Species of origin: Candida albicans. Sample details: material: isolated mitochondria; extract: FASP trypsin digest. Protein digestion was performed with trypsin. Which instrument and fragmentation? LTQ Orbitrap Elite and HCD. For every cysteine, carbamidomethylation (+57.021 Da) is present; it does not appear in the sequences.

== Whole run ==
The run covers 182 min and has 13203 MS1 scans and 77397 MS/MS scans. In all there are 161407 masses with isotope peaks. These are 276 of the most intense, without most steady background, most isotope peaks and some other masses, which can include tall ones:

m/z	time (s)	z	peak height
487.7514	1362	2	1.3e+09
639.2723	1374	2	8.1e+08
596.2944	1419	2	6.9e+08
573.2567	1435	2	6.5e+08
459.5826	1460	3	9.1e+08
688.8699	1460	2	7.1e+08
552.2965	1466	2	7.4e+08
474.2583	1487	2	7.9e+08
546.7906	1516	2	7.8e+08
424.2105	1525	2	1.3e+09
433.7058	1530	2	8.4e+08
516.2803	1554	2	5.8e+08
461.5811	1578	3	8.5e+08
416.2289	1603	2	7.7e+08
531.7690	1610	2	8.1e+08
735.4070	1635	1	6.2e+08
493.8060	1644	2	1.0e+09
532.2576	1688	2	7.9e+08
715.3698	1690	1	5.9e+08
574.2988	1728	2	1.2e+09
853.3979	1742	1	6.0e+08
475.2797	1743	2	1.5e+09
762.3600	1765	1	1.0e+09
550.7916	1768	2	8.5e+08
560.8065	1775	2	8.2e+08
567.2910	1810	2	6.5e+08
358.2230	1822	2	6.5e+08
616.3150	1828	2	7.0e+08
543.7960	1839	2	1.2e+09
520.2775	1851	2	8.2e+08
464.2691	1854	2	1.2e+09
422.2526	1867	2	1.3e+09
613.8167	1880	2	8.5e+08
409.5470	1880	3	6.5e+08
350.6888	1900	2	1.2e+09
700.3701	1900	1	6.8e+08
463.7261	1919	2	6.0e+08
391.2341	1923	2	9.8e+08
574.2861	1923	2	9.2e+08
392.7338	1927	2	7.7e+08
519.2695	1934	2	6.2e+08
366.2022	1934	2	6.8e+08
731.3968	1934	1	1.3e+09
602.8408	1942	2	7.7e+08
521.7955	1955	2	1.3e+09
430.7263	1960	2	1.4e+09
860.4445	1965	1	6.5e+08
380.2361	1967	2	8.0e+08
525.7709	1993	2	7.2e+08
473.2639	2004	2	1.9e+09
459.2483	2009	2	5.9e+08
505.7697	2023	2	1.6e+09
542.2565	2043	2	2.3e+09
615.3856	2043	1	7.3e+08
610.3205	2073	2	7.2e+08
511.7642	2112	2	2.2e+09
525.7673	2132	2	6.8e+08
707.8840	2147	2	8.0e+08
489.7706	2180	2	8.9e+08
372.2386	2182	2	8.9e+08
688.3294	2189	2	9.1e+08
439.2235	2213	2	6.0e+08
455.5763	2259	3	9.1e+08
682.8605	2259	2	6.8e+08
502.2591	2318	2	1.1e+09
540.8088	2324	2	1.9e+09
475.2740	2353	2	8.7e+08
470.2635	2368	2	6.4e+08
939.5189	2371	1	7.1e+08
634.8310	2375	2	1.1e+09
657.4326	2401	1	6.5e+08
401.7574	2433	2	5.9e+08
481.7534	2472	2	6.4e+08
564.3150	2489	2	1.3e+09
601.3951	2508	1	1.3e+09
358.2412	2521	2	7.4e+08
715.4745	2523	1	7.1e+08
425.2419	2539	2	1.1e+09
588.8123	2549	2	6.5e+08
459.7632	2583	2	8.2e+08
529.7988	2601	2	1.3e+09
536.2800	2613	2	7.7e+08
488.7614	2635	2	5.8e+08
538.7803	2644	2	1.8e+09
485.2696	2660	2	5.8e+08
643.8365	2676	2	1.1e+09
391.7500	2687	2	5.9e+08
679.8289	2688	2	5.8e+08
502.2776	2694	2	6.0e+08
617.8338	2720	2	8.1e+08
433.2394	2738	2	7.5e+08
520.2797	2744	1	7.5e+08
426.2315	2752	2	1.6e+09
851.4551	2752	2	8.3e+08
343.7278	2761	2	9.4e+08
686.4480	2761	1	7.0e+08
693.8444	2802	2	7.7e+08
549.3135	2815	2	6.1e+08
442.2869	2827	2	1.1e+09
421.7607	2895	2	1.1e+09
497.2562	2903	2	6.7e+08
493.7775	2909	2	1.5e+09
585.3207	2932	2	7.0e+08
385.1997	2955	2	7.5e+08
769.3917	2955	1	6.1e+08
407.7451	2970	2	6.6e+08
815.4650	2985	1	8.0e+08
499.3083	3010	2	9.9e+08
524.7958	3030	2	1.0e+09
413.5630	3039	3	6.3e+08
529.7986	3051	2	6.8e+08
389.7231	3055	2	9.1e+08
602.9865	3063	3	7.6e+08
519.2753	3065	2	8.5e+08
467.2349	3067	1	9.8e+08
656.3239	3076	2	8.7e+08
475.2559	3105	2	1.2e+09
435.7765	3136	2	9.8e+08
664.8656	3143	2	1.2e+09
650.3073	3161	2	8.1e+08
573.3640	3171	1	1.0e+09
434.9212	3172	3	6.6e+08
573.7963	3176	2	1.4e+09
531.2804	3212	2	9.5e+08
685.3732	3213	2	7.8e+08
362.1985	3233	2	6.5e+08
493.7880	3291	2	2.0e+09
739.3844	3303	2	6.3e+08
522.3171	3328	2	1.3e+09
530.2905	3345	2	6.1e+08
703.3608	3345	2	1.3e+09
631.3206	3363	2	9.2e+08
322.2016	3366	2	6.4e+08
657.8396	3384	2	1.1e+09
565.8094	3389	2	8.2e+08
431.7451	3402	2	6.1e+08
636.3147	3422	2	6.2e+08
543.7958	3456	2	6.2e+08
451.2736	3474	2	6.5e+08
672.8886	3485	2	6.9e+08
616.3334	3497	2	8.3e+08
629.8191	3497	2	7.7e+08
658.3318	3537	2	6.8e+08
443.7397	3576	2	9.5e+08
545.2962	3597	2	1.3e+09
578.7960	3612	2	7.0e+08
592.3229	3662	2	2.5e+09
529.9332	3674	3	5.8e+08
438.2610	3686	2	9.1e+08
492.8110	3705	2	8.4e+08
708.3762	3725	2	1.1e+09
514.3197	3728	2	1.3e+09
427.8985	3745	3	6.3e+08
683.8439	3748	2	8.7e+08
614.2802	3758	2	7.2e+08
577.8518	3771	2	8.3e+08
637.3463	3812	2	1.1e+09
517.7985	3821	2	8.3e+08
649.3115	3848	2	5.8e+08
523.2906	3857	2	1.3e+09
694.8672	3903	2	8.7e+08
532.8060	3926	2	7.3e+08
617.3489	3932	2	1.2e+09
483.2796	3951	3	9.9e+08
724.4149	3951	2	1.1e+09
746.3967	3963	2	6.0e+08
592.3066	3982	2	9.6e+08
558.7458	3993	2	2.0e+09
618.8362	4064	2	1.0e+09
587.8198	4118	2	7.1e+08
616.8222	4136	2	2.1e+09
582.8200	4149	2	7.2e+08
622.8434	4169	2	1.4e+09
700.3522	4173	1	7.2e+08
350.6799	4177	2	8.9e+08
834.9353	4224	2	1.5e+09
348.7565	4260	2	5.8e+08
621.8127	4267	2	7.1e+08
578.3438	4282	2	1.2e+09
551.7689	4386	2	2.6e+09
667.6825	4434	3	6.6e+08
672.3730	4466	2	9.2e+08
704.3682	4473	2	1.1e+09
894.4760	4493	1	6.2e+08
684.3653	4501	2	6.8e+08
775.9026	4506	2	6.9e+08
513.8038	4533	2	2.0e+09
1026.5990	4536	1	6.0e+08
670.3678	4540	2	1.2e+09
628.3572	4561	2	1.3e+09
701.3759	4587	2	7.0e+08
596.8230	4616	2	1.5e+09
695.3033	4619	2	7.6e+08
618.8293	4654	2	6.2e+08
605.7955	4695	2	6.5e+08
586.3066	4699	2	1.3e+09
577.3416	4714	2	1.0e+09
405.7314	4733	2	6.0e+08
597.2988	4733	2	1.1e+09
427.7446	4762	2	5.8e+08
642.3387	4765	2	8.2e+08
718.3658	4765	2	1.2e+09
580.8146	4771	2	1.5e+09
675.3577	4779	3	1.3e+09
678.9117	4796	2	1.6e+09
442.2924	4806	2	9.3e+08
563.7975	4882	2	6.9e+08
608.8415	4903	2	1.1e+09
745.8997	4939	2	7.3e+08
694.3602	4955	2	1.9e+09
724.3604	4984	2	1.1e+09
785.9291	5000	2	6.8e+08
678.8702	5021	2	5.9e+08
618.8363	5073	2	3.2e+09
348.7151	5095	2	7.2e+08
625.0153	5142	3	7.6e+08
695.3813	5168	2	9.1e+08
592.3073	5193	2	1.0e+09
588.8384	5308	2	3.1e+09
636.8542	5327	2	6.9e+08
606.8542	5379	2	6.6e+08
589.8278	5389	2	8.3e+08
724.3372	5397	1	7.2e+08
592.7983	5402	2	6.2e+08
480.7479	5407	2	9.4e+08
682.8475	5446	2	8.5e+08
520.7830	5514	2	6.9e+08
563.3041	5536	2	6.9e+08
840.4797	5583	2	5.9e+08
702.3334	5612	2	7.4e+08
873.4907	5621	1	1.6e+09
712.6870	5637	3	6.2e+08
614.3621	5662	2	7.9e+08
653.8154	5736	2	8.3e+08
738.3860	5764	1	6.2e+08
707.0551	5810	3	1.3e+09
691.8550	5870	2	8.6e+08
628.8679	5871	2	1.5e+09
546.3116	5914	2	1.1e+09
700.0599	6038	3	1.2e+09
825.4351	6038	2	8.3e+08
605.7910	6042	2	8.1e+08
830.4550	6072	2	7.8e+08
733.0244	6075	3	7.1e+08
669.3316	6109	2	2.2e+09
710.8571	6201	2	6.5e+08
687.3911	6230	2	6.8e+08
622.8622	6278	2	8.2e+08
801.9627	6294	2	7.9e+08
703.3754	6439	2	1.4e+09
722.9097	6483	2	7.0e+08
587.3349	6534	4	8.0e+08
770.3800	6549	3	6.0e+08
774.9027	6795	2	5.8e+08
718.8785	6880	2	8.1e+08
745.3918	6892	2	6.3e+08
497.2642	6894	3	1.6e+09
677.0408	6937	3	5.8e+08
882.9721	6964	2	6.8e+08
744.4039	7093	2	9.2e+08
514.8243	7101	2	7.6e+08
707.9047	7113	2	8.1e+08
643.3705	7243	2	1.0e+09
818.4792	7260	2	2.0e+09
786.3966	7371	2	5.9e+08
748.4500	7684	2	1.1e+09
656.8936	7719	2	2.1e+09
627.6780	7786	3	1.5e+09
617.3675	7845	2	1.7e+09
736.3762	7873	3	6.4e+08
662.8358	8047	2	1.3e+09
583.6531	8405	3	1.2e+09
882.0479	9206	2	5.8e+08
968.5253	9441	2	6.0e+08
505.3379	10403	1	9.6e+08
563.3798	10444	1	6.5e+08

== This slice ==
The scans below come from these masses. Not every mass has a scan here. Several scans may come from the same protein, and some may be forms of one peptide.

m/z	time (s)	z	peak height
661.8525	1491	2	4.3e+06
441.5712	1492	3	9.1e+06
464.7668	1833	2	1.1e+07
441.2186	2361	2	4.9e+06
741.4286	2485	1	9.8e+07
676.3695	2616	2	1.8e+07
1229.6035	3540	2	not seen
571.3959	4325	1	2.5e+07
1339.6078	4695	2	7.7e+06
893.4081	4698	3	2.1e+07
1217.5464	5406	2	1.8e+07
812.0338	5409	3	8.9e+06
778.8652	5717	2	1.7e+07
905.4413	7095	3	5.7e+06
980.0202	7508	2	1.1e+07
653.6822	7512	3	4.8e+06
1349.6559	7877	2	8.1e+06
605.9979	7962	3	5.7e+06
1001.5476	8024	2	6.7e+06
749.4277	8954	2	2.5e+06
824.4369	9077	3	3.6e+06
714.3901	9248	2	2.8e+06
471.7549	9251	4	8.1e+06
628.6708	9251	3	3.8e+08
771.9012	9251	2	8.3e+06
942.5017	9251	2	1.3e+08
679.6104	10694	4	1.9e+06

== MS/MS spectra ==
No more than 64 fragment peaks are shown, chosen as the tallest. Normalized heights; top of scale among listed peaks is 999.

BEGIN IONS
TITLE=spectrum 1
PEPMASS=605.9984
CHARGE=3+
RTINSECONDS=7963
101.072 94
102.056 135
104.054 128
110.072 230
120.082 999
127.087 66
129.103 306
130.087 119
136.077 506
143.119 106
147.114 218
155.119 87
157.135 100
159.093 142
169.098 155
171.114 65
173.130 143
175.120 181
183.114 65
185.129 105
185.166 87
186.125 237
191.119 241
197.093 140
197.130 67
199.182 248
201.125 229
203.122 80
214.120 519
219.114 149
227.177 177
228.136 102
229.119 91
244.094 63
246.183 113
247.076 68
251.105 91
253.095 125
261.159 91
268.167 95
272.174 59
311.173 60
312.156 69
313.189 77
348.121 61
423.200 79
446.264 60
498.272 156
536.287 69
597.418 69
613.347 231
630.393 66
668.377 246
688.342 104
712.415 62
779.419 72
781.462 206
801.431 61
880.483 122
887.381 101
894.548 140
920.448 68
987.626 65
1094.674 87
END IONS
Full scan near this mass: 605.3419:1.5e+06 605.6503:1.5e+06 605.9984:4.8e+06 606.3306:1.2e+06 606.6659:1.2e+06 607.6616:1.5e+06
Putative peptide: VNVMDYSLLLGIHDVK - 0.99
Source protein: Altered inheritance of mitochondria protein 24, mitochondrial (FOB64_000645, A0A8H6C3Y1)
Fragment assignments:
mz,ion
104.054,M immonium
110.072,H immonium
129.103,y1-H2O+
130.087,y1-NH3+
136.077,Y immonium
147.114,y1+
186.125,a2+
197.093,b2-NH3+
214.120,b2+
246.183,y2+
313.189,b3+
423.200,GIHD internal
498.272,y4+
668.377,y6+
781.462,y7+
894.548,y8+
1094.674,y10+

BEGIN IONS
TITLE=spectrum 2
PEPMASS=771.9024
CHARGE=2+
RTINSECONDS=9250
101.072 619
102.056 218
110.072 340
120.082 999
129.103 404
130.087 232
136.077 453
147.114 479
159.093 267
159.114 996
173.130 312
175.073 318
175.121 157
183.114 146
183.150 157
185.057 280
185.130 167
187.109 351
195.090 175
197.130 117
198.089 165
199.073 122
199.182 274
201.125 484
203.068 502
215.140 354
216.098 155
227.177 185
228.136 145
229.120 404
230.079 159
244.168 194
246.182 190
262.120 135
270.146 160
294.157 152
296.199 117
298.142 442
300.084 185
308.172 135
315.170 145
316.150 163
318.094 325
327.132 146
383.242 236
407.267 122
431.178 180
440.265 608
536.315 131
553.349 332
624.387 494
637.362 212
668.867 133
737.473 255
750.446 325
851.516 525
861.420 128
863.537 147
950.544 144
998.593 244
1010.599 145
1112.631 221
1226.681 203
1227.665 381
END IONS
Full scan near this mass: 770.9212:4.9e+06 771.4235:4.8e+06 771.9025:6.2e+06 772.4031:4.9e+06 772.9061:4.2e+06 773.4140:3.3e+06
Putative peptide: DSLDNFNLALGHVK - 0.99
Source protein: GrpE protein homolog (MGE1, Q5A9E1)
Fragment assignments:
mz,ion
110.072,H immonium
120.082,F immonium
129.103,y1-H2O+
130.087,y1-NH3+
147.114,y1+
173.130,SL-CO internal
175.073,a2+
183.114,SL-H2O internal
185.057,b2-H2O+
185.130,LA internal
195.090,GH internal
201.125,SL internal
203.068,b2+
228.136,NL internal
229.120,LD internal
230.079,DN internal
246.182,y2+
262.120,NF internal
294.157,GHV internal
298.142,b3-H2O+
308.172,LGH internal
316.150,b3+
383.242,y3+
431.178,b4+
440.265,y4+
553.349,y5+
624.387,y6+
737.473,y7+
851.516,y8+
998.593,y9+
1112.631,y10+
1227.665,y11+

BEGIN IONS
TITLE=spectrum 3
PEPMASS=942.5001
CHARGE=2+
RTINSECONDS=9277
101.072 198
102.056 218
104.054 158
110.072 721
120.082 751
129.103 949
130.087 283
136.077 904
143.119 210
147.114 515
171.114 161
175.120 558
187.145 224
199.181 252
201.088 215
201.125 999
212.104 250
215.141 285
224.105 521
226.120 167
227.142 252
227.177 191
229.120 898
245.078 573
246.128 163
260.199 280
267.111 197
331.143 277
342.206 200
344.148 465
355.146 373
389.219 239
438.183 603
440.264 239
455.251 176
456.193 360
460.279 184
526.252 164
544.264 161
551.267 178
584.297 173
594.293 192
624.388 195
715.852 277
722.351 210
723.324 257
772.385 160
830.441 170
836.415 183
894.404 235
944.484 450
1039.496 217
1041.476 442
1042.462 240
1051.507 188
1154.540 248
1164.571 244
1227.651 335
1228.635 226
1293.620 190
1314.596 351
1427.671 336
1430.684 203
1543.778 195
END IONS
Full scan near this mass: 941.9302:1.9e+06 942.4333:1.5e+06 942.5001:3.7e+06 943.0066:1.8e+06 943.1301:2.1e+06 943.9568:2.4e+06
Relative to scan 2, the neutral mass is about 341.20 Da heavier. The two peak together, so the shorter may have broken off the longer in the ion source. Shared peaks include scan 2's y1+, y4+, y6+ and y11+. Moved by the same mass: scan 2's b2+ to 544.264 (b5+ here), b4+ to 772.385 (b7+ here).
Putative peptide: DLLDSLDNFNLALGHVK - 0.99
Source protein: GrpE protein homolog (MGE1, Q5A9E1)
Fragment assignments:
mz,ion
110.072,H immonium
120.082,F immonium
129.103,y1-H2O+
130.087,y1-NH3+
147.114,y1+
201.125,a2+
229.120,b2+
342.206,b3+
440.264,y4+
526.252,b5-H2O+
544.264,b5+
624.388,y6+
772.385,b7+
1227.651,y11+

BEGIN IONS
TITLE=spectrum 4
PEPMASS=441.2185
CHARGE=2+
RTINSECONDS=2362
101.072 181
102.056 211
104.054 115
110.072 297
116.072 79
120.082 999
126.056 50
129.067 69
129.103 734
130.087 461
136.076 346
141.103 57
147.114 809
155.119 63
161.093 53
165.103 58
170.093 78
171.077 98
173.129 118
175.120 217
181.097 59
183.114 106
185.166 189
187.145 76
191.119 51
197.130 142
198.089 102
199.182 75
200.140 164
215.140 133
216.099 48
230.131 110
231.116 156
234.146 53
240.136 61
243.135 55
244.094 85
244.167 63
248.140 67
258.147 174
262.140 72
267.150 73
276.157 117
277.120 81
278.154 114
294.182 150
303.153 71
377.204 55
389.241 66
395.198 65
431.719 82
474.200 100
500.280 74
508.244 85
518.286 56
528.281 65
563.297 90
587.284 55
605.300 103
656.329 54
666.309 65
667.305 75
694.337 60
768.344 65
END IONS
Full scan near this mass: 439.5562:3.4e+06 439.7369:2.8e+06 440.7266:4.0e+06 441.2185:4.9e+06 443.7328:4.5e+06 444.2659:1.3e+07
Putative peptide: LTEEDFK - 0.95
Source protein: Altered inheritance of mitochondria protein 24, mitochondrial (FOB64_000645, A0A8H6C3Y1)
Fragment assignments:
mz,ion
102.056,E immonium
120.082,F immonium
129.103,y1-H2O+
130.087,y1-NH3+
147.114,y1+
187.145,a2+
197.130,b2-H2O+
215.140,b2+
294.182,y2+
768.344,y6+

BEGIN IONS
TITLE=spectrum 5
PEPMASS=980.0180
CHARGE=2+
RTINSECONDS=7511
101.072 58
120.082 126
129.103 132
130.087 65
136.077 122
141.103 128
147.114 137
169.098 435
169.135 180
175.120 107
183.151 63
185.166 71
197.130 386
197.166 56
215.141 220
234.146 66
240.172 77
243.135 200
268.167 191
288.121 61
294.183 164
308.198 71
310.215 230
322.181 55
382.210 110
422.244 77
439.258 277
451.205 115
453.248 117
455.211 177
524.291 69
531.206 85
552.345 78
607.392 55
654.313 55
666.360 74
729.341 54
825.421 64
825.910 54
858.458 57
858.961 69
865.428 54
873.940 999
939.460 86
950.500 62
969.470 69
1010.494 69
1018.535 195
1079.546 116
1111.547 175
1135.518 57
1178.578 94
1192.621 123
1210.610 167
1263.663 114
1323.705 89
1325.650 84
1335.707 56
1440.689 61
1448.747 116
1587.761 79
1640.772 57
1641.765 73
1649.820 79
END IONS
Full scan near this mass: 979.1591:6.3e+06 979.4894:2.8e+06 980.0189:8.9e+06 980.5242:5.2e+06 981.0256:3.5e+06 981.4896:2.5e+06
Putative peptide: IVPPLNFCPVENQLYR - 0.90
Source protein: Putative tyrosine-protein phosphatase OCA1 (OCA1, Q59XY9)
Fragment assignments:
mz,ion
101.072,Q immonium
120.082,F immonium
136.077,Y immonium
175.120,y1+
185.166,a2+
308.198,PPL internal
310.215,b3+
422.244,PPLN internal
654.313,y10-H2O++
729.341,PPLNFC internal
825.421,y13++
865.428,y14-NH3++
873.940,y14++
1018.535,y8+
1178.578,y9+
1325.650,y10+
1649.820,y13+
Likely also present: EIPAVNAAIENNDTLVFK, charge 2, m/z 979.52; its peaks: y1+ 147.114, b2+ 243.135, y2+ 294.183, y8+ 950.500, y9+ 1079.546, y11+ 1263.663, y13+ 1448.747

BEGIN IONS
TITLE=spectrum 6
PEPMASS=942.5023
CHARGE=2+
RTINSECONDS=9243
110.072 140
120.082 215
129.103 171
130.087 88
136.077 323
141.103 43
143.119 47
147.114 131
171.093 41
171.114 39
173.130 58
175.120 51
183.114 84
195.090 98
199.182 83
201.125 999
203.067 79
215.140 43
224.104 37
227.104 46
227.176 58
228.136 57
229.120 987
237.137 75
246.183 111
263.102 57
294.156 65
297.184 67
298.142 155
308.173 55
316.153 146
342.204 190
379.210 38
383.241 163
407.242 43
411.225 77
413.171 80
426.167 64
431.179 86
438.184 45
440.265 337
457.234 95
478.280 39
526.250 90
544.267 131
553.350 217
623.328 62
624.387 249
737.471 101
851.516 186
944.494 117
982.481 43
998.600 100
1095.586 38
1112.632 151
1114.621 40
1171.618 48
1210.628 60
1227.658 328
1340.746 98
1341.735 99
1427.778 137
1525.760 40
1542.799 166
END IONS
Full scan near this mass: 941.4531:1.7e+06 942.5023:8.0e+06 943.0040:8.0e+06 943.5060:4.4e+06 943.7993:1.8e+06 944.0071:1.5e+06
Same precursor as scan 3. Shared peaks include scan 3's b2+, b3+, b5+, y1+, y4+, y6+ and y11+.
Putative peptide: DLLDSLDNFNLALGHVK - 0.99
Source protein: GrpE protein homolog (MGE1, Q5A9E1)
Fragment assignments:
mz,ion
110.072,H immonium
120.082,F immonium
129.103,y1-H2O+
130.087,y1-NH3+
143.119,LG-CO internal
147.114,y1+
171.114,LG internal
195.090,GH internal
199.182,LL-CO internal
201.125,a2+
203.067,DS internal
227.176,LL internal
228.136,NL internal
229.120,b2+
237.137,HV internal
246.183,y2+
294.156,GHV internal
298.142,LDS-H2O internal
308.173,LGH internal
316.153,LDS internal
342.204,b3+
379.210,ALGH internal
383.241,y3+
407.242,LGHV internal
431.179,DSLD internal
440.265,y4+
457.234,b4+
526.250,b5-H2O+
544.267,b5+
553.350,y5+
624.387,y6+
737.471,y7+
851.516,y8+
1112.632,y10+
1210.628,y11-NH3+
1227.658,y11+
1340.746,y12+
1427.778,y13+
1542.799,y14+

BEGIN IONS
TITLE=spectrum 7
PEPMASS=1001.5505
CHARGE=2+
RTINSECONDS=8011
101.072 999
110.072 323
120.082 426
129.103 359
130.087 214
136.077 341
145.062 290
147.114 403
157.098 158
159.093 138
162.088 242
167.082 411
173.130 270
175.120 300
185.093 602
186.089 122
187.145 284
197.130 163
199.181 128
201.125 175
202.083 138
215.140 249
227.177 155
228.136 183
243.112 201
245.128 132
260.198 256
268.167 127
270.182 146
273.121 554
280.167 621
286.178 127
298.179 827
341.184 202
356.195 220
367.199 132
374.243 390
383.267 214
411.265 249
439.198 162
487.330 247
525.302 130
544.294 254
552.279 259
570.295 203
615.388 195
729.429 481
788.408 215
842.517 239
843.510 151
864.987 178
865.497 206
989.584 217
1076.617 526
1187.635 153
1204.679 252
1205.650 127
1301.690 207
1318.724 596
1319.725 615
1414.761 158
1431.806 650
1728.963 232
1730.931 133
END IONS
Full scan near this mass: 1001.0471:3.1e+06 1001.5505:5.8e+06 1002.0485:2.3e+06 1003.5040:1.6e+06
Putative peptide: SGQPSIINQSFLNQLNLK selected as M+1 - 0.99
Source protein: Putative tyrosine-protein phosphatase OCA1 (OCA1, Q59XY9)
Fragment assignments:
mz,ion
101.072,Q immonium
120.082,F immonium
129.103,y1-H2O+
130.087,y1-NH3+
145.062,b2+
147.114,y1+
157.098,PS-CO internal
167.082,PS-H2O internal
173.130,SI-CO internal
185.093,PS internal
186.089,GQ internal
199.181,II-CO internal
201.125,SI internal
227.177,II internal
228.136,IN internal
243.112,NQ internal
245.128,a3+
260.198,y2+
273.121,b3+
280.167,PSI-H2O internal
298.179,PSI internal
356.195,INQ internal
374.243,y3+
411.265,PSII internal
439.198,b5-H2O+
487.330,y4+
552.279,b6-H2O+
570.295,b6+
615.388,y5+
729.429,y6+
842.517,y7+
864.987,y15++
865.497,y15++ isotope
989.584,y8+
1076.617,y9+
1204.679,y10+
1301.690,y11-NH3+
1318.724,y11+
1319.725,y11+ isotope
1431.806,y12+
1728.963,y15+

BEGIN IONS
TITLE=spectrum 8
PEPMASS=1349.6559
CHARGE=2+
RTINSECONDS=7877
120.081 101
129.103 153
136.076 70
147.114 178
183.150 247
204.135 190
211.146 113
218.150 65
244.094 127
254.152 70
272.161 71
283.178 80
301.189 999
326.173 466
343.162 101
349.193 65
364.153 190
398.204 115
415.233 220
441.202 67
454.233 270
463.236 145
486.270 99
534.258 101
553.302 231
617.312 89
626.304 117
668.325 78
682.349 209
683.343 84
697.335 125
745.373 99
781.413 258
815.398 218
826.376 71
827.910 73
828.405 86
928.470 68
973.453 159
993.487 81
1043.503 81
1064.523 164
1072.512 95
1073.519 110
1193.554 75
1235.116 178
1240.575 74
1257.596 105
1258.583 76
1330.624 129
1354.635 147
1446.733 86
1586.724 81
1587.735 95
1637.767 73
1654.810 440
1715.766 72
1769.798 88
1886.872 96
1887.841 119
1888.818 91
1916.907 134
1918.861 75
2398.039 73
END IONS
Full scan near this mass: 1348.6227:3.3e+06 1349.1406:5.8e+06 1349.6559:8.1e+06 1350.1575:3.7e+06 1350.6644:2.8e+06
Putative peptide: IDPIDQVFDPNLHEATFQMANPGK selected as M+1 - 0.99
Source protein: GrpE protein homolog (MGE1, Q5A9E1)
Fragment assignments:
mz,ion
120.081,F immonium
129.103,y1-H2O+
147.114,y1+
183.150,PI-CO internal
204.135,y2+
211.146,PI internal
244.094,DQ internal
283.178,y3-H2O+
301.189,y3+
326.173,b3+
343.162,DQV internal
398.204,y4-NH3+
415.233,y4+
441.202,DPID internal
454.233,PIDQ internal
486.270,y5+
553.302,PIDQV internal
617.312,y6+
682.349,b6+
745.373,y7+
781.413,b7+
827.910,y15++
828.405,y15++ isotope
993.487,y9+
1043.503,b9+
1064.523,y10+
1072.512,y19++
1193.554,y11+
1235.116,y22++
1330.624,y12+
1637.767,y15-NH3+
1654.810,y15+
1916.907,y17+

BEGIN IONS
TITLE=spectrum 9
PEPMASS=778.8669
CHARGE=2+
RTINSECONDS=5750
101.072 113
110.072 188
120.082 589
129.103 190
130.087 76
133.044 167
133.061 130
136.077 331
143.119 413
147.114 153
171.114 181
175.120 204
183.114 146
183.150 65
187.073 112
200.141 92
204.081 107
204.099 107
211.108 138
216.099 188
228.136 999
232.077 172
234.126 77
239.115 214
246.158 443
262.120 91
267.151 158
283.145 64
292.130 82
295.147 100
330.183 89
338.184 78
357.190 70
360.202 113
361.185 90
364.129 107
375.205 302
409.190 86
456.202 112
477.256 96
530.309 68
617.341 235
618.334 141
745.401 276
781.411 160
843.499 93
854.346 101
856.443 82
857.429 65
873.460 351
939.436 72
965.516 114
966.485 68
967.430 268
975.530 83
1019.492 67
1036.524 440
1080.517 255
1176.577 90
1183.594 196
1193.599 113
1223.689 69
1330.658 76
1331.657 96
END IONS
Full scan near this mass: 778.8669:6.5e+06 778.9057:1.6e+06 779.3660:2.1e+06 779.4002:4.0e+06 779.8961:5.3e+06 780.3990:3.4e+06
Putative peptide: not identified

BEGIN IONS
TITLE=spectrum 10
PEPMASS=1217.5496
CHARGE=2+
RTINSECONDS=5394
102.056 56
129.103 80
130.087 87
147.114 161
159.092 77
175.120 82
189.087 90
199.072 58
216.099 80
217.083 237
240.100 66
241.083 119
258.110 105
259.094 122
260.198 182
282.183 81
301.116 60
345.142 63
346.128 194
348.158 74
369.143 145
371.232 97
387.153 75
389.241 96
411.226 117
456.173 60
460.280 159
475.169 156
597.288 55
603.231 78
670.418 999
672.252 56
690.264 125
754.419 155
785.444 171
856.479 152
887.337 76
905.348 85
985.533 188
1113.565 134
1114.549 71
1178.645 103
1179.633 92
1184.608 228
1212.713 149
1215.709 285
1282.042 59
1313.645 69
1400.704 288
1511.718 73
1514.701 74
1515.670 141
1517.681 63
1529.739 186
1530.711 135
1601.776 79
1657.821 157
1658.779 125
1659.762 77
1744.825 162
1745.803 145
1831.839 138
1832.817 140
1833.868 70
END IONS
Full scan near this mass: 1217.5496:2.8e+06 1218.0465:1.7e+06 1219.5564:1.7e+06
Putative peptide: SEEEQSSGAESEAQEADPLAELK - 0.99
Source protein: GrpE protein homolog (MGE1, Q5A9E1)
Fragment assignments:
mz,ion
102.056,E immonium
129.103,y1-H2O+
130.087,y1-NH3+
147.114,y1+
189.087,a2+
199.072,b2-H2O+
216.099,QS internal
217.083,b2+
240.100,EQ-H2O internal
241.083,EE-H2O internal
258.110,EQ internal
259.094,EE internal
260.198,y2+
282.183,PLA internal
345.142,EQS internal
346.128,b3+
369.143,EEQ-H2O internal
371.232,y3-H2O+
387.153,EEQ internal
389.241,y3+
411.226,PLAE internal
460.280,y4+
475.169,b4+
603.231,b5+
670.418,y6+
672.252,b6-H2O+
690.264,b6+
785.444,y7+
856.479,y8+
887.337,b9-H2O+
905.348,b9+
985.533,y9+
1113.565,y10+
1184.608,y11+
1313.645,y12+
1400.704,y13+
1511.718,y14-H2O+
1529.739,y14+
1657.821,y16+
1744.825,y17+
1831.839,y18+

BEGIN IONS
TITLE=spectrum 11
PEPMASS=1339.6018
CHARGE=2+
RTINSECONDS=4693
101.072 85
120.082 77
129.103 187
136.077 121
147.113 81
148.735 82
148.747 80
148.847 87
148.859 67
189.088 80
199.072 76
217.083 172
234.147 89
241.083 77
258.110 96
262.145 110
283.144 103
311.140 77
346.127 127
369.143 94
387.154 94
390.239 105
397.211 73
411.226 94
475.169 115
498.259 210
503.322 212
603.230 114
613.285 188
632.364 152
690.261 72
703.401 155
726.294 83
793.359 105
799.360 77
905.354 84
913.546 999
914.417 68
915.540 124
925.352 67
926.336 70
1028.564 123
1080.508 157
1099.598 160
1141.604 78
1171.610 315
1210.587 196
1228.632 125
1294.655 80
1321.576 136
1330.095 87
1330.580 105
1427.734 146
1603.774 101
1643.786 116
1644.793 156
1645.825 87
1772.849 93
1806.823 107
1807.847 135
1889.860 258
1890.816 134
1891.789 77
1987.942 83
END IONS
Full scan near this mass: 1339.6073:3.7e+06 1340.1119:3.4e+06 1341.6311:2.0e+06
Putative peptide: SEEEQSSGAESEAQEADPLAELKDK selected as M+1 - 0.80; SEEEQSSGAESEAQ(deam)EADPLAELKDK - 0.10
A deamidated peptide is hard to tell from a heavier isotope of the unmodified one.
Source protein: GrpE protein homolog (MGE1, Q5A9E1)
Fragment assignments, assuming the first:
mz,ion
101.072,Q immonium
129.103,y1-H2O+
147.113,y1+
189.088,a2+
199.072,b2-H2O+
217.083,b2+
258.110,EQ internal
262.145,y2+
346.127,b3+
369.143,EEQ-H2O internal
387.154,EEQ internal
390.239,y3+
397.211,ADPL internal
411.226,PLAE internal
475.169,b4+
503.322,y4+
603.230,b5+
632.364,y5+
690.261,b6+
703.401,y6+
905.354,b9+
913.546,y8+
1028.564,y9+
1099.598,y10+
1228.632,y11+
1330.095,p-H2O++
1330.580,p-NH3++
1427.734,y13+
1643.786,y15+
1644.793,y15+ isotope
1772.849,y16+
1987.942,y19+

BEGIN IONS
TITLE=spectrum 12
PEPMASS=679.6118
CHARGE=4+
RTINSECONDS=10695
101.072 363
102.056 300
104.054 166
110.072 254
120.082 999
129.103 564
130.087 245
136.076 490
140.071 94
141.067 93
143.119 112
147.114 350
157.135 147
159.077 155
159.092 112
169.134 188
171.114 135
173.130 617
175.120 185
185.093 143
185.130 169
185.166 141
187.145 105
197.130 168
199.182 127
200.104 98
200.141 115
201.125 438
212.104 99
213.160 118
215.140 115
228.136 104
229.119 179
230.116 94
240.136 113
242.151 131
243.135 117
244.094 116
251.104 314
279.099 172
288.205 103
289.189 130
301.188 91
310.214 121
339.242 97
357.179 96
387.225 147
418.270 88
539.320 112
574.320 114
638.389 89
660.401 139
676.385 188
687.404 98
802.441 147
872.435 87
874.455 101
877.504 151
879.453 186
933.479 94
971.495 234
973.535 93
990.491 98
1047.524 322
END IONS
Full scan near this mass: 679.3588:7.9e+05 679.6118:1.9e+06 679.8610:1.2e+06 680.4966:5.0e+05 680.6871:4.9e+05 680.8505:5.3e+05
Putative peptide: unidentified

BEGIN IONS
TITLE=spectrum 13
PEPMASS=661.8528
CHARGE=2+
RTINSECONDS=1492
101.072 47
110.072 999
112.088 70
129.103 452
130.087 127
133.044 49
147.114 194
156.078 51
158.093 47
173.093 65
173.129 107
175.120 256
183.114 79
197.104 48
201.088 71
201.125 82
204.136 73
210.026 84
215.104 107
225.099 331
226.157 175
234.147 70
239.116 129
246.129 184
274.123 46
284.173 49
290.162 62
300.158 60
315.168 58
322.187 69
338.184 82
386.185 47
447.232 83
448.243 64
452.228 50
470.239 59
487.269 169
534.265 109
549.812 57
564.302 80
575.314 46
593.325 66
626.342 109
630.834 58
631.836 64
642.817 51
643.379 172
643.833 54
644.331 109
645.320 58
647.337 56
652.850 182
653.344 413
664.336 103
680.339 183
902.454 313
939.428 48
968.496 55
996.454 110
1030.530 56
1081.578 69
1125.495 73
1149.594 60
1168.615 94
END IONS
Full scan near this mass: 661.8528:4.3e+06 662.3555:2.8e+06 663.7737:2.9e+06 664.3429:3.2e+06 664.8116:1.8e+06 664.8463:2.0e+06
Putative peptide: HSINIDRPTNR - 0.99
Source protein: Altered inheritance of mitochondria protein 24, mitochondrial (FOB64_000645, A0A8H6C3Y1)
Fragment assignments:
mz,ion
110.072,H immonium
112.088,R-NH3 immonium
158.093,y1-NH3+
173.129,SI-CO internal
175.120,y1+
183.114,SI-H2O internal
197.104,a2+
201.125,SI internal
225.099,b2+
315.168,SIN internal
322.187,y5++
338.184,b3+
452.228,b4+
470.239,y4-NH3+
487.269,y4+
549.812,y9++
593.325,y10++
626.342,y5-NH3+
652.850,p-H2O++
653.344,p-NH3++
680.339,b6+
968.496,y8-NH3+
1081.578,y9-NH3+
1168.615,y10-NH3+

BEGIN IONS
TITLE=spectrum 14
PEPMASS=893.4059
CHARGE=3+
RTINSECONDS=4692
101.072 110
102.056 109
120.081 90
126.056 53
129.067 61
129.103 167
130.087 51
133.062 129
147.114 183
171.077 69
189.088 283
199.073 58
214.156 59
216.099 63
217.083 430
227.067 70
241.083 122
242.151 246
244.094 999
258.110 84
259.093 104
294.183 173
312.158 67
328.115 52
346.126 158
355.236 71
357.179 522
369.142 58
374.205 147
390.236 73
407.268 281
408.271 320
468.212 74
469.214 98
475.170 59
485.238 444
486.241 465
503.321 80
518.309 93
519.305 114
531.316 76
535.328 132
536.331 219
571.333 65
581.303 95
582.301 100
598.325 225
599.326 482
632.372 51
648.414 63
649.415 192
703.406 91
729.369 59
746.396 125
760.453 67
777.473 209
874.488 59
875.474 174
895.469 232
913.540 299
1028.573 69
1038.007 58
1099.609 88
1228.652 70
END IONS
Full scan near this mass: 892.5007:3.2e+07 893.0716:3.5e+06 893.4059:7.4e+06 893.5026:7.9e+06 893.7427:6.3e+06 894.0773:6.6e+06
Putative peptide: SEEEQSSGAESEAQEADPLAELKDK selected as M+1 - 0.90; SEEEQ(deam)SSGAESEAQEADPLAELKDK - 0.10
A deamidated peptide is hard to tell from a heavier isotope of the unmodified one.
Source protein: GrpE protein homolog (MGE1, Q5A9E1)
Fragment assignments, assuming the first:
mz,ion
101.072,Q immonium
102.056,E immonium
129.103,y1-H2O+
130.087,y1-NH3+
147.114,y1+
189.088,a2+
199.073,b2-H2O+
216.099,SGA internal
217.083,b2+
258.110,GAE internal
328.115,b3-H2O+
346.126,b3+
390.236,y3+
475.170,b4+
503.321,y4+
632.372,y5+
703.406,y6+
913.540,y8+
1028.573,y9+
1038.007,y20++
1099.609,y10+
1228.652,y11+

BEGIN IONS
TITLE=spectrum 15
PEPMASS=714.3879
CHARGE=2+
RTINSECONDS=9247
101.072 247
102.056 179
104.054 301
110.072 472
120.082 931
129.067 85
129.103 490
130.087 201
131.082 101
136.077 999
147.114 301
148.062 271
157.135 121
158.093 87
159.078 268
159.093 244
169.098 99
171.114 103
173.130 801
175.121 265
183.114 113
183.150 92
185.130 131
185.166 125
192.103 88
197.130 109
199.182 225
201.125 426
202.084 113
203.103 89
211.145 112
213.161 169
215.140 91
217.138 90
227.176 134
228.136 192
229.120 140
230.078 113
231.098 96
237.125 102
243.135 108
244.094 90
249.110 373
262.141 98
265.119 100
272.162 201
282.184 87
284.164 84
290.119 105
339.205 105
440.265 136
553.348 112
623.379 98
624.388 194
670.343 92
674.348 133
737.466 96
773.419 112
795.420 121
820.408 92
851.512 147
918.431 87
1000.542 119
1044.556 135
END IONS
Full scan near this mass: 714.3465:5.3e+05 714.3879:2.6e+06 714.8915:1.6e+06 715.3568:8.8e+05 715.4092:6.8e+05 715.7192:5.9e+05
Compared with scan 2, the neutral mass is about 115.03 Da lighter. Recurring here: that scan's y1+, y4+, y5+, y6+, y7+ and y8+. Moved by the same mass: scan 2's b3+ to 201.125 (b2+ here).
Putative peptide: SLDNFNLALGHVK - 0.99
Source protein: GrpE protein homolog (MGE1, Q5A9E1)
Fragment assignments:
mz,ion
110.072,H immonium
120.082,F immonium
129.103,y1-H2O+
130.087,y1-NH3+
147.114,y1+
173.130,a2+
183.114,b2-H2O+
201.125,b2+
440.265,y4+
553.348,y5+
624.388,y6+
737.466,y7+
851.512,y8+

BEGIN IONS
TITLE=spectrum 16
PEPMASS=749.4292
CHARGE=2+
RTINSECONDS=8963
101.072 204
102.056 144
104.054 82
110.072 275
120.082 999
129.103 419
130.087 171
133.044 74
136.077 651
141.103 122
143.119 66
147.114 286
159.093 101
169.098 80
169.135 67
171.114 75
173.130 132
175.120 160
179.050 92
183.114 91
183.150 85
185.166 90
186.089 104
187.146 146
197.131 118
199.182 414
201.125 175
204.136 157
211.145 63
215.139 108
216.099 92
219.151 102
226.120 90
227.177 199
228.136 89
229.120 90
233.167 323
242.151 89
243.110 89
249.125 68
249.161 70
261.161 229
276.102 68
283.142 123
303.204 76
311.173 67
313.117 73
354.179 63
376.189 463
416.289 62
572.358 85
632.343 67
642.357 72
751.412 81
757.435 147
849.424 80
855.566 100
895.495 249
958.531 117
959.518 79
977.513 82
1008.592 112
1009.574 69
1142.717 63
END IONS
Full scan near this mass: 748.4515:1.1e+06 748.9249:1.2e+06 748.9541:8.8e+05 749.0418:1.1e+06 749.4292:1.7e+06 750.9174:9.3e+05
Putative peptide: no reliable match

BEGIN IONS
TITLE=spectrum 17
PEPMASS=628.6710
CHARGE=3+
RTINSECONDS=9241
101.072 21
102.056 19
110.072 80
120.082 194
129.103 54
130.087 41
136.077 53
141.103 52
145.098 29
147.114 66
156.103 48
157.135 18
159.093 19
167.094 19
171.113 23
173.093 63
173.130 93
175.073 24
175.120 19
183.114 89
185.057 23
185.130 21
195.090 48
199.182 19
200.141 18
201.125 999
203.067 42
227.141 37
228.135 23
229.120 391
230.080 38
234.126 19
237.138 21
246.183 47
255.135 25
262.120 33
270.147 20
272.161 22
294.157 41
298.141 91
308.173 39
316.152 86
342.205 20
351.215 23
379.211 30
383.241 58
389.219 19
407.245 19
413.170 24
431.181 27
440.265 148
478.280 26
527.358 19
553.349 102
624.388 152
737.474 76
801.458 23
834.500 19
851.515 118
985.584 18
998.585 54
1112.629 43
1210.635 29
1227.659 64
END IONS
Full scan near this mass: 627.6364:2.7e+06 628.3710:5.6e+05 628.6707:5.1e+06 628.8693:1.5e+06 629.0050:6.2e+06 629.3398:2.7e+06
The same neutral mass as scan 6, in a different charge state and at about the same time. Recurring here: that scan's y3+, y4+, y5+, y6+, y7+, y8+, y10+ and y11+.
Putative peptide: DLLDSLDNFNLALGHVK - 0.99
Source protein: GrpE protein homolog (MGE1, Q5A9E1)
Fragment assignments:
mz,ion
110.072,H immonium
120.082,F immonium
129.103,y1-H2O+
130.087,y1-NH3+
147.114,y1+
157.135,LA-CO internal
167.094,GH-CO internal
171.113,LG internal
175.073,DS-CO internal
185.057,DS-H2O internal
185.130,LA internal
195.090,GH internal
200.141,NL-CO internal
201.125,a2+
203.067,DS internal
228.135,NL internal
229.120,b2+
230.080,DN internal
234.126,NF-CO internal
237.138,HV internal
246.183,y2+
262.120,NF internal
294.157,GHV internal
298.141,LDS-H2O internal
308.173,LGH internal
316.152,LDS internal
342.205,b3+
379.211,ALGH internal
383.241,y3+
407.245,LGHV internal
431.181,DSLD internal
440.265,y4+
553.349,y5+
624.388,y6+
737.474,y7+
851.515,y8+
998.585,y9+
1112.629,y10+
1210.635,y11-NH3+
1227.659,y11+

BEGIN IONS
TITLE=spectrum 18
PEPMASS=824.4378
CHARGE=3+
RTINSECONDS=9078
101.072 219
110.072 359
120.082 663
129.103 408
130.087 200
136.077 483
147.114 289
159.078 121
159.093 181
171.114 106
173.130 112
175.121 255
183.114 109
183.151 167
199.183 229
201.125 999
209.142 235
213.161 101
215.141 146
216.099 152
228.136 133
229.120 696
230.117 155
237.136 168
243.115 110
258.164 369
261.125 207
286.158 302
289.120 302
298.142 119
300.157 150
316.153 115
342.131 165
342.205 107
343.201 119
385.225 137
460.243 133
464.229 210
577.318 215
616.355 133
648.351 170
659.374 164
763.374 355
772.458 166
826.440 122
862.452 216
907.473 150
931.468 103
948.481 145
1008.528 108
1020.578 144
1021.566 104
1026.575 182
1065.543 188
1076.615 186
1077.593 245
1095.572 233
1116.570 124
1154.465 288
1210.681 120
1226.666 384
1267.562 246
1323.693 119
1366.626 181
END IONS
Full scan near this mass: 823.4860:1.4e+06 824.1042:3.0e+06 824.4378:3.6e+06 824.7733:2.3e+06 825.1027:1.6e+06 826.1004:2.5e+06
Putative peptide: DLLDSLDNFNLALGHVKEDTLK selected as M+1 - 0.80; something else - 0.20
Source protein: GrpE protein homolog (MGE1, Q5A9E1), if the peptide is right
Fragment assignments:
mz,ion
110.072,H immonium
120.082,F immonium
129.103,y1-H2O+
130.087,y1-NH3+
147.114,y1+
201.125,a2+
229.120,b2+
298.142,LDS-H2O internal
316.153,LDS internal
342.205,b3+
907.473,y16++
1026.575,y9+
1210.681,y11+

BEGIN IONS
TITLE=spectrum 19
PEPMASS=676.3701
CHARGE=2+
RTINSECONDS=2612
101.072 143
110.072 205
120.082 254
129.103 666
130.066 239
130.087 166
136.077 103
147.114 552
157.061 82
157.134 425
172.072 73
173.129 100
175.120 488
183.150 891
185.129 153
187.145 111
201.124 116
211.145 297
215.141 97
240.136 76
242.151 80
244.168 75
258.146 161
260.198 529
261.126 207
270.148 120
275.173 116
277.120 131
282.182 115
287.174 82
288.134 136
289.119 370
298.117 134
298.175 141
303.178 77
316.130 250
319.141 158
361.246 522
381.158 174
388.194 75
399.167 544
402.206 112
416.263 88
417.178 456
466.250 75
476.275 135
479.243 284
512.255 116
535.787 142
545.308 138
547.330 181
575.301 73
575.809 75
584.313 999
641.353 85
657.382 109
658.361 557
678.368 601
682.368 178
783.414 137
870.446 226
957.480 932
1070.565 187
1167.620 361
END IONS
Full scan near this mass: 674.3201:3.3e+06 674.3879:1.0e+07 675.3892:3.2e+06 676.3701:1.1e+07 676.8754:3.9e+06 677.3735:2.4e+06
Putative peptide: ALPISSTHEIQR - 0.90
Source protein: Altered inheritance of mitochondria protein 24, mitochondrial (FOB64_000645, A0A8H6C3Y1)
Fragment assignments:
mz,ion
101.072,Q immonium
110.072,H immonium
157.134,a2+
175.120,y1+
185.129,b2+
282.182,b3+
298.175,PIS internal
303.178,y2+
416.263,y3+
479.243,y8++
535.787,y9++
545.308,y4+
575.301,y10-H2O++
584.313,y10++
682.368,y5+
783.414,y6+
870.446,y7+
957.480,y8+
1070.565,y9+
1167.620,y10+

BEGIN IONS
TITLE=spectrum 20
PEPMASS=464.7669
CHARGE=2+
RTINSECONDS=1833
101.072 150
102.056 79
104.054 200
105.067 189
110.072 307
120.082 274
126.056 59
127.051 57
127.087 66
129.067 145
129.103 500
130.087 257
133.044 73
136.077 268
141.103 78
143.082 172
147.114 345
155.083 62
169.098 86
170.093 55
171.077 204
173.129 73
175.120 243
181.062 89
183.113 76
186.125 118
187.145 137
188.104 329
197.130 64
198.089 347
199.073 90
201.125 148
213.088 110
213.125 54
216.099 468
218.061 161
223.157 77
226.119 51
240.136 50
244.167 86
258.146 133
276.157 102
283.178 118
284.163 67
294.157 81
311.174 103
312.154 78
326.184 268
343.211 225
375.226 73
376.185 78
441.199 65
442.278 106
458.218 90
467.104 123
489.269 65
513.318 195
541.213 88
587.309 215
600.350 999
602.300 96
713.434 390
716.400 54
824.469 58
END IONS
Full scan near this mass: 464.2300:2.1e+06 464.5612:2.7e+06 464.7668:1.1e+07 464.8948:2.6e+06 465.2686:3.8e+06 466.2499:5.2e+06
Putative peptide: NTISAVPAR - 0.99
Source protein: Altered inheritance of mitochondria protein 24, mitochondrial (FOB64_000645, A0A8H6C3Y1)
Fragment assignments:
mz,ion
175.120,y1+
188.104,a2+
198.089,b2-H2O+
199.073,b2-NH3+
216.099,b2+
240.136,SAV-H2O internal
258.146,SAV internal
311.174,b3-H2O+
312.154,b3-NH3+
326.184,y3-NH3+
343.211,y3+
442.278,y4+
513.318,y5+
600.350,y6+
713.434,y7+

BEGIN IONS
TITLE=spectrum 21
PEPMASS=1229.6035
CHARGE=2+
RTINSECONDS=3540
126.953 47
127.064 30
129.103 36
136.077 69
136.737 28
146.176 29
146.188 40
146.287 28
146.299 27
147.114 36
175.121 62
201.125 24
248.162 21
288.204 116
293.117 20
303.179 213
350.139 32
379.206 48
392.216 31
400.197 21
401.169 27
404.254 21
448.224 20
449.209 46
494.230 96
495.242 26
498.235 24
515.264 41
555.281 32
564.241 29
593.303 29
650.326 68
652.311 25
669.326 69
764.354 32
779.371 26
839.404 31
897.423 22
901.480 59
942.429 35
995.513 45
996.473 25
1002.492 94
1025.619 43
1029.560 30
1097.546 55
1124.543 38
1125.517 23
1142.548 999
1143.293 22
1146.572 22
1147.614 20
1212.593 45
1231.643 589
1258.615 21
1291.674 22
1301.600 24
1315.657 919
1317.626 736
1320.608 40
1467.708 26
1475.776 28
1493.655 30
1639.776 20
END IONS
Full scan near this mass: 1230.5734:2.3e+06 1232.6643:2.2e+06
Putative peptide: EDTLKLN(deam)DEVRSLYEGVDMTK selected as M+2 - 0.65; EDTLKLNDEVRSLYEGVDMTK selected as M+3 - 0.10; something else - 0.25
A deamidated peptide is hard to tell from a heavier isotope of the unmodified one.
Source protein: GrpE protein homolog (MGE1, Q5A9E1), if the peptide is right
Fragment assignments, assuming the first:
mz,ion
129.103,y1-H2O+
136.077,Y immonium
147.114,y1+
248.162,y2+
350.139,YEG internal
379.206,y3+
401.169,EGVD internal
449.209,YEGV internal
494.230,y4+
593.303,y5+
650.326,y6+
779.371,y7+
942.429,y8+
1097.546,y19-H2O++
1124.543,y10-H2O+
1125.517,y10-NH3+
1142.548,y10+
1146.572,b20-H2O++

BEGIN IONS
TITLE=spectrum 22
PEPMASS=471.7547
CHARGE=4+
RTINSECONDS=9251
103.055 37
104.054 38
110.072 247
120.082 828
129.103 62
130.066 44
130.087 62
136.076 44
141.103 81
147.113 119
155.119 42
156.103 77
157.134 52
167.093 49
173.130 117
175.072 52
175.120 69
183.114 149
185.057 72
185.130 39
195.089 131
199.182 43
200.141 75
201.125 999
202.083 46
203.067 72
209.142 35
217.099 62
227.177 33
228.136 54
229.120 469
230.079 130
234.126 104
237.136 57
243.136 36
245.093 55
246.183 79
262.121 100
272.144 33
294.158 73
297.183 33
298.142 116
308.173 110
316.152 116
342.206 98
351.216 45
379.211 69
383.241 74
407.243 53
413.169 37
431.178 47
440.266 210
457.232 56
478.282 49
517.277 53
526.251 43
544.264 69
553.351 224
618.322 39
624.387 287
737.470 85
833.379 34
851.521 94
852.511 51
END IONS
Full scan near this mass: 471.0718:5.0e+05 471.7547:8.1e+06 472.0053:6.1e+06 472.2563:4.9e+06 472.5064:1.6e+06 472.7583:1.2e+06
Same neutral mass as scan 6, at another charge and at about the same time. Shared peaks include that scan's y1+, y2+, y3+, y4+, y5+, y6+, y7+ and y8+.
Putative peptide: DLLDSLDNFNLALGHVK - 0.99
Source protein: GrpE protein homolog (MGE1, Q5A9E1)
Fragment assignments:
mz,ion
110.072,H immonium
120.082,F immonium
129.103,y1-H2O+
130.087,y1-NH3+
147.113,y1+
157.134,LA-CO internal
167.093,GH-CO internal
175.072,DS-CO internal
185.057,DS-H2O internal
185.130,LA internal
195.089,GH internal
199.182,LL-CO internal
200.141,NL-CO internal
201.125,a2+
202.083,DN-CO internal
203.067,DS internal
209.142,HV-CO internal
227.177,LL internal
228.136,NL internal
229.120,b2+
230.079,DN internal
234.126,NF-CO internal
237.136,HV internal
246.183,y2+
262.121,NF internal
294.158,GHV internal
298.142,LDS-H2O internal
308.173,LGH internal
316.152,LDS internal
342.206,b3+
379.211,ALGH internal
383.241,y3+
407.243,LGHV internal
431.178,DSLD internal
440.266,y4+
457.232,b4+
526.251,b5-H2O+
544.264,b5+
553.351,y5+
624.387,y6+
737.470,y7+
851.521,y8+

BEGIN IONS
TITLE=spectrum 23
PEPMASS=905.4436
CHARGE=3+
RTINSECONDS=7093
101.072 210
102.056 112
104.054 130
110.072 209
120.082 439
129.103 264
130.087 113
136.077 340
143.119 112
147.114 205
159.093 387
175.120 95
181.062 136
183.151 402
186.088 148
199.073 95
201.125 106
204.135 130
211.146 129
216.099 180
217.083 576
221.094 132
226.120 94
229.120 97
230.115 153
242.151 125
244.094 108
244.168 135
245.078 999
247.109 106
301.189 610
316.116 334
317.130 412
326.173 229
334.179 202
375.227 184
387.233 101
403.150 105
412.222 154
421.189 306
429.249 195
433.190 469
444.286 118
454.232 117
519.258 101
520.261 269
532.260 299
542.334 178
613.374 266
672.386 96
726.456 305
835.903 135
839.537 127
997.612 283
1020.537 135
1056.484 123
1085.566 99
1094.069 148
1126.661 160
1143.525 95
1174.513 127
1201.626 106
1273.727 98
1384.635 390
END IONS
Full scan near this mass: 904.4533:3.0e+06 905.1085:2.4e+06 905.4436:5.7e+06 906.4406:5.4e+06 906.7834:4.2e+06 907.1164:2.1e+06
Putative peptide: IDPIDQVFDPNLHEATFQM(ox)ANPGK selected as M+1 - 0.60; something else - 0.40
Source protein: GrpE protein homolog (MGE1, Q5A9E1), if the peptide is right
Fragment assignments:
mz,ion
101.072,Q immonium
102.056,E immonium
104.054,M immonium
110.072,H immonium
120.082,F immonium
129.103,y1-H2O+
130.087,y1-NH3+
147.114,y1+
201.125,a2+
204.135,y2+
229.120,b2+
301.189,y3+
326.173,b3+
835.903,y15++

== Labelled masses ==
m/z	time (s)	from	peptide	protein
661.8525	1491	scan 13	HSINIDRPTNR	Altered inheritance of mitochondria protein 24, mitochondrial (A0A8H6C3Y1)
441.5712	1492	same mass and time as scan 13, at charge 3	HSINIDRPTNR	Altered inheritance of mitochondria protein 24, mitochondrial (A0A8H6C3Y1)
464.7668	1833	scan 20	NTISAVPAR	Altered inheritance of mitochondria protein 24, mitochondrial (A0A8H6C3Y1)
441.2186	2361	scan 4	LTEEDFK	Altered inheritance of mitochondria protein 24, mitochondrial (A0A8H6C3Y1)
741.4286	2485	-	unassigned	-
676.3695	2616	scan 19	ALPISSTHEIQR	Altered inheritance of mitochondria protein 24, mitochondrial (A0A8H6C3Y1)
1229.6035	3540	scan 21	EDTLKLN(deam)DEVRSLYEGVDMTK selected as M+2 (uncertain)	MGE1, if the peptide is right
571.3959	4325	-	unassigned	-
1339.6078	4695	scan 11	SEEEQSSGAESEAQEADPLAELKDK selected as M+1 (uncertain)	MGE1
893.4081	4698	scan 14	SEEEQSSGAESEAQEADPLAELKDK selected as M+1	MGE1
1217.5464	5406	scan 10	SEEEQSSGAESEAQEADPLAELK	MGE1
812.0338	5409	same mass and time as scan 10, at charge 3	SEEEQSSGAESEAQEADPLAELK	MGE1
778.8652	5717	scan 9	unassigned	-
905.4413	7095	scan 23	IDPIDQVFDPNLHEATFQM(ox)ANPGK selected as M+1 (uncertain)	MGE1, if the peptide is right
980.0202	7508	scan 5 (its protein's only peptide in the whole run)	IVPPLNFCPVENQLYR	OCA1 (rests on one peptide)
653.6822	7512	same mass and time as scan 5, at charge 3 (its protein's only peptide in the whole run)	IVPPLNFCPVENQLYR	OCA1 (rests on one peptide)
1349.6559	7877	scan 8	IDPIDQVFDPNLHEATFQMANPGK selected as M+1	MGE1
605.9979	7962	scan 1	VNVMDYSLLLGIHDVK	Altered inheritance of mitochondria protein 24, mitochondrial (A0A8H6C3Y1)
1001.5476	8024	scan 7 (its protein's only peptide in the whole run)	SGQPSIINQSFLNQLNLK selected as M+1	OCA1 (rests on one peptide)
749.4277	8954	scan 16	unassigned	-
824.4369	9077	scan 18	DLLDSLDNFNLALGHVKEDTLK selected as M+1 (uncertain)	MGE1, if the peptide is right
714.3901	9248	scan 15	SLDNFNLALGHVK	MGE1
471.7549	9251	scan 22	DLLDSLDNFNLALGHVK	MGE1
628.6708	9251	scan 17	DLLDSLDNFNLALGHVK	MGE1
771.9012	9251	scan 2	DSLDNFNLALGHVK	MGE1
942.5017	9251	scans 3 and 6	DLLDSLDNFNLALGHVK	MGE1
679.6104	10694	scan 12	unassigned	-

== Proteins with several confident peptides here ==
- Scans 1, 4, 13, 19 and 20: 5 peptides of Altered inheritance of mitochondria protein 24, mitochondrial (FOB64_000645, A0A8H6C3Y1). These scans cover residues 267-277, 288-299, 357-363, 575-590 and 691-699 of its 998 residues.
- Scans 2, 3, 6, 8, 10, 11, 14, 15, 17 and 22: 6 peptides of GrpE protein homolog (MGE1, Q5A9E1). These scans cover residues 62-86, 133-149 and 185-208 of its 242 residues. Scans 18, 21 and 23 may belong here too.
- Scans 5 and 7: 2 peptides of Putative tyrosine-protein phosphatase OCA1 (OCA1, Q59XY9). These scans cover residues 40-73 of its 269 residues.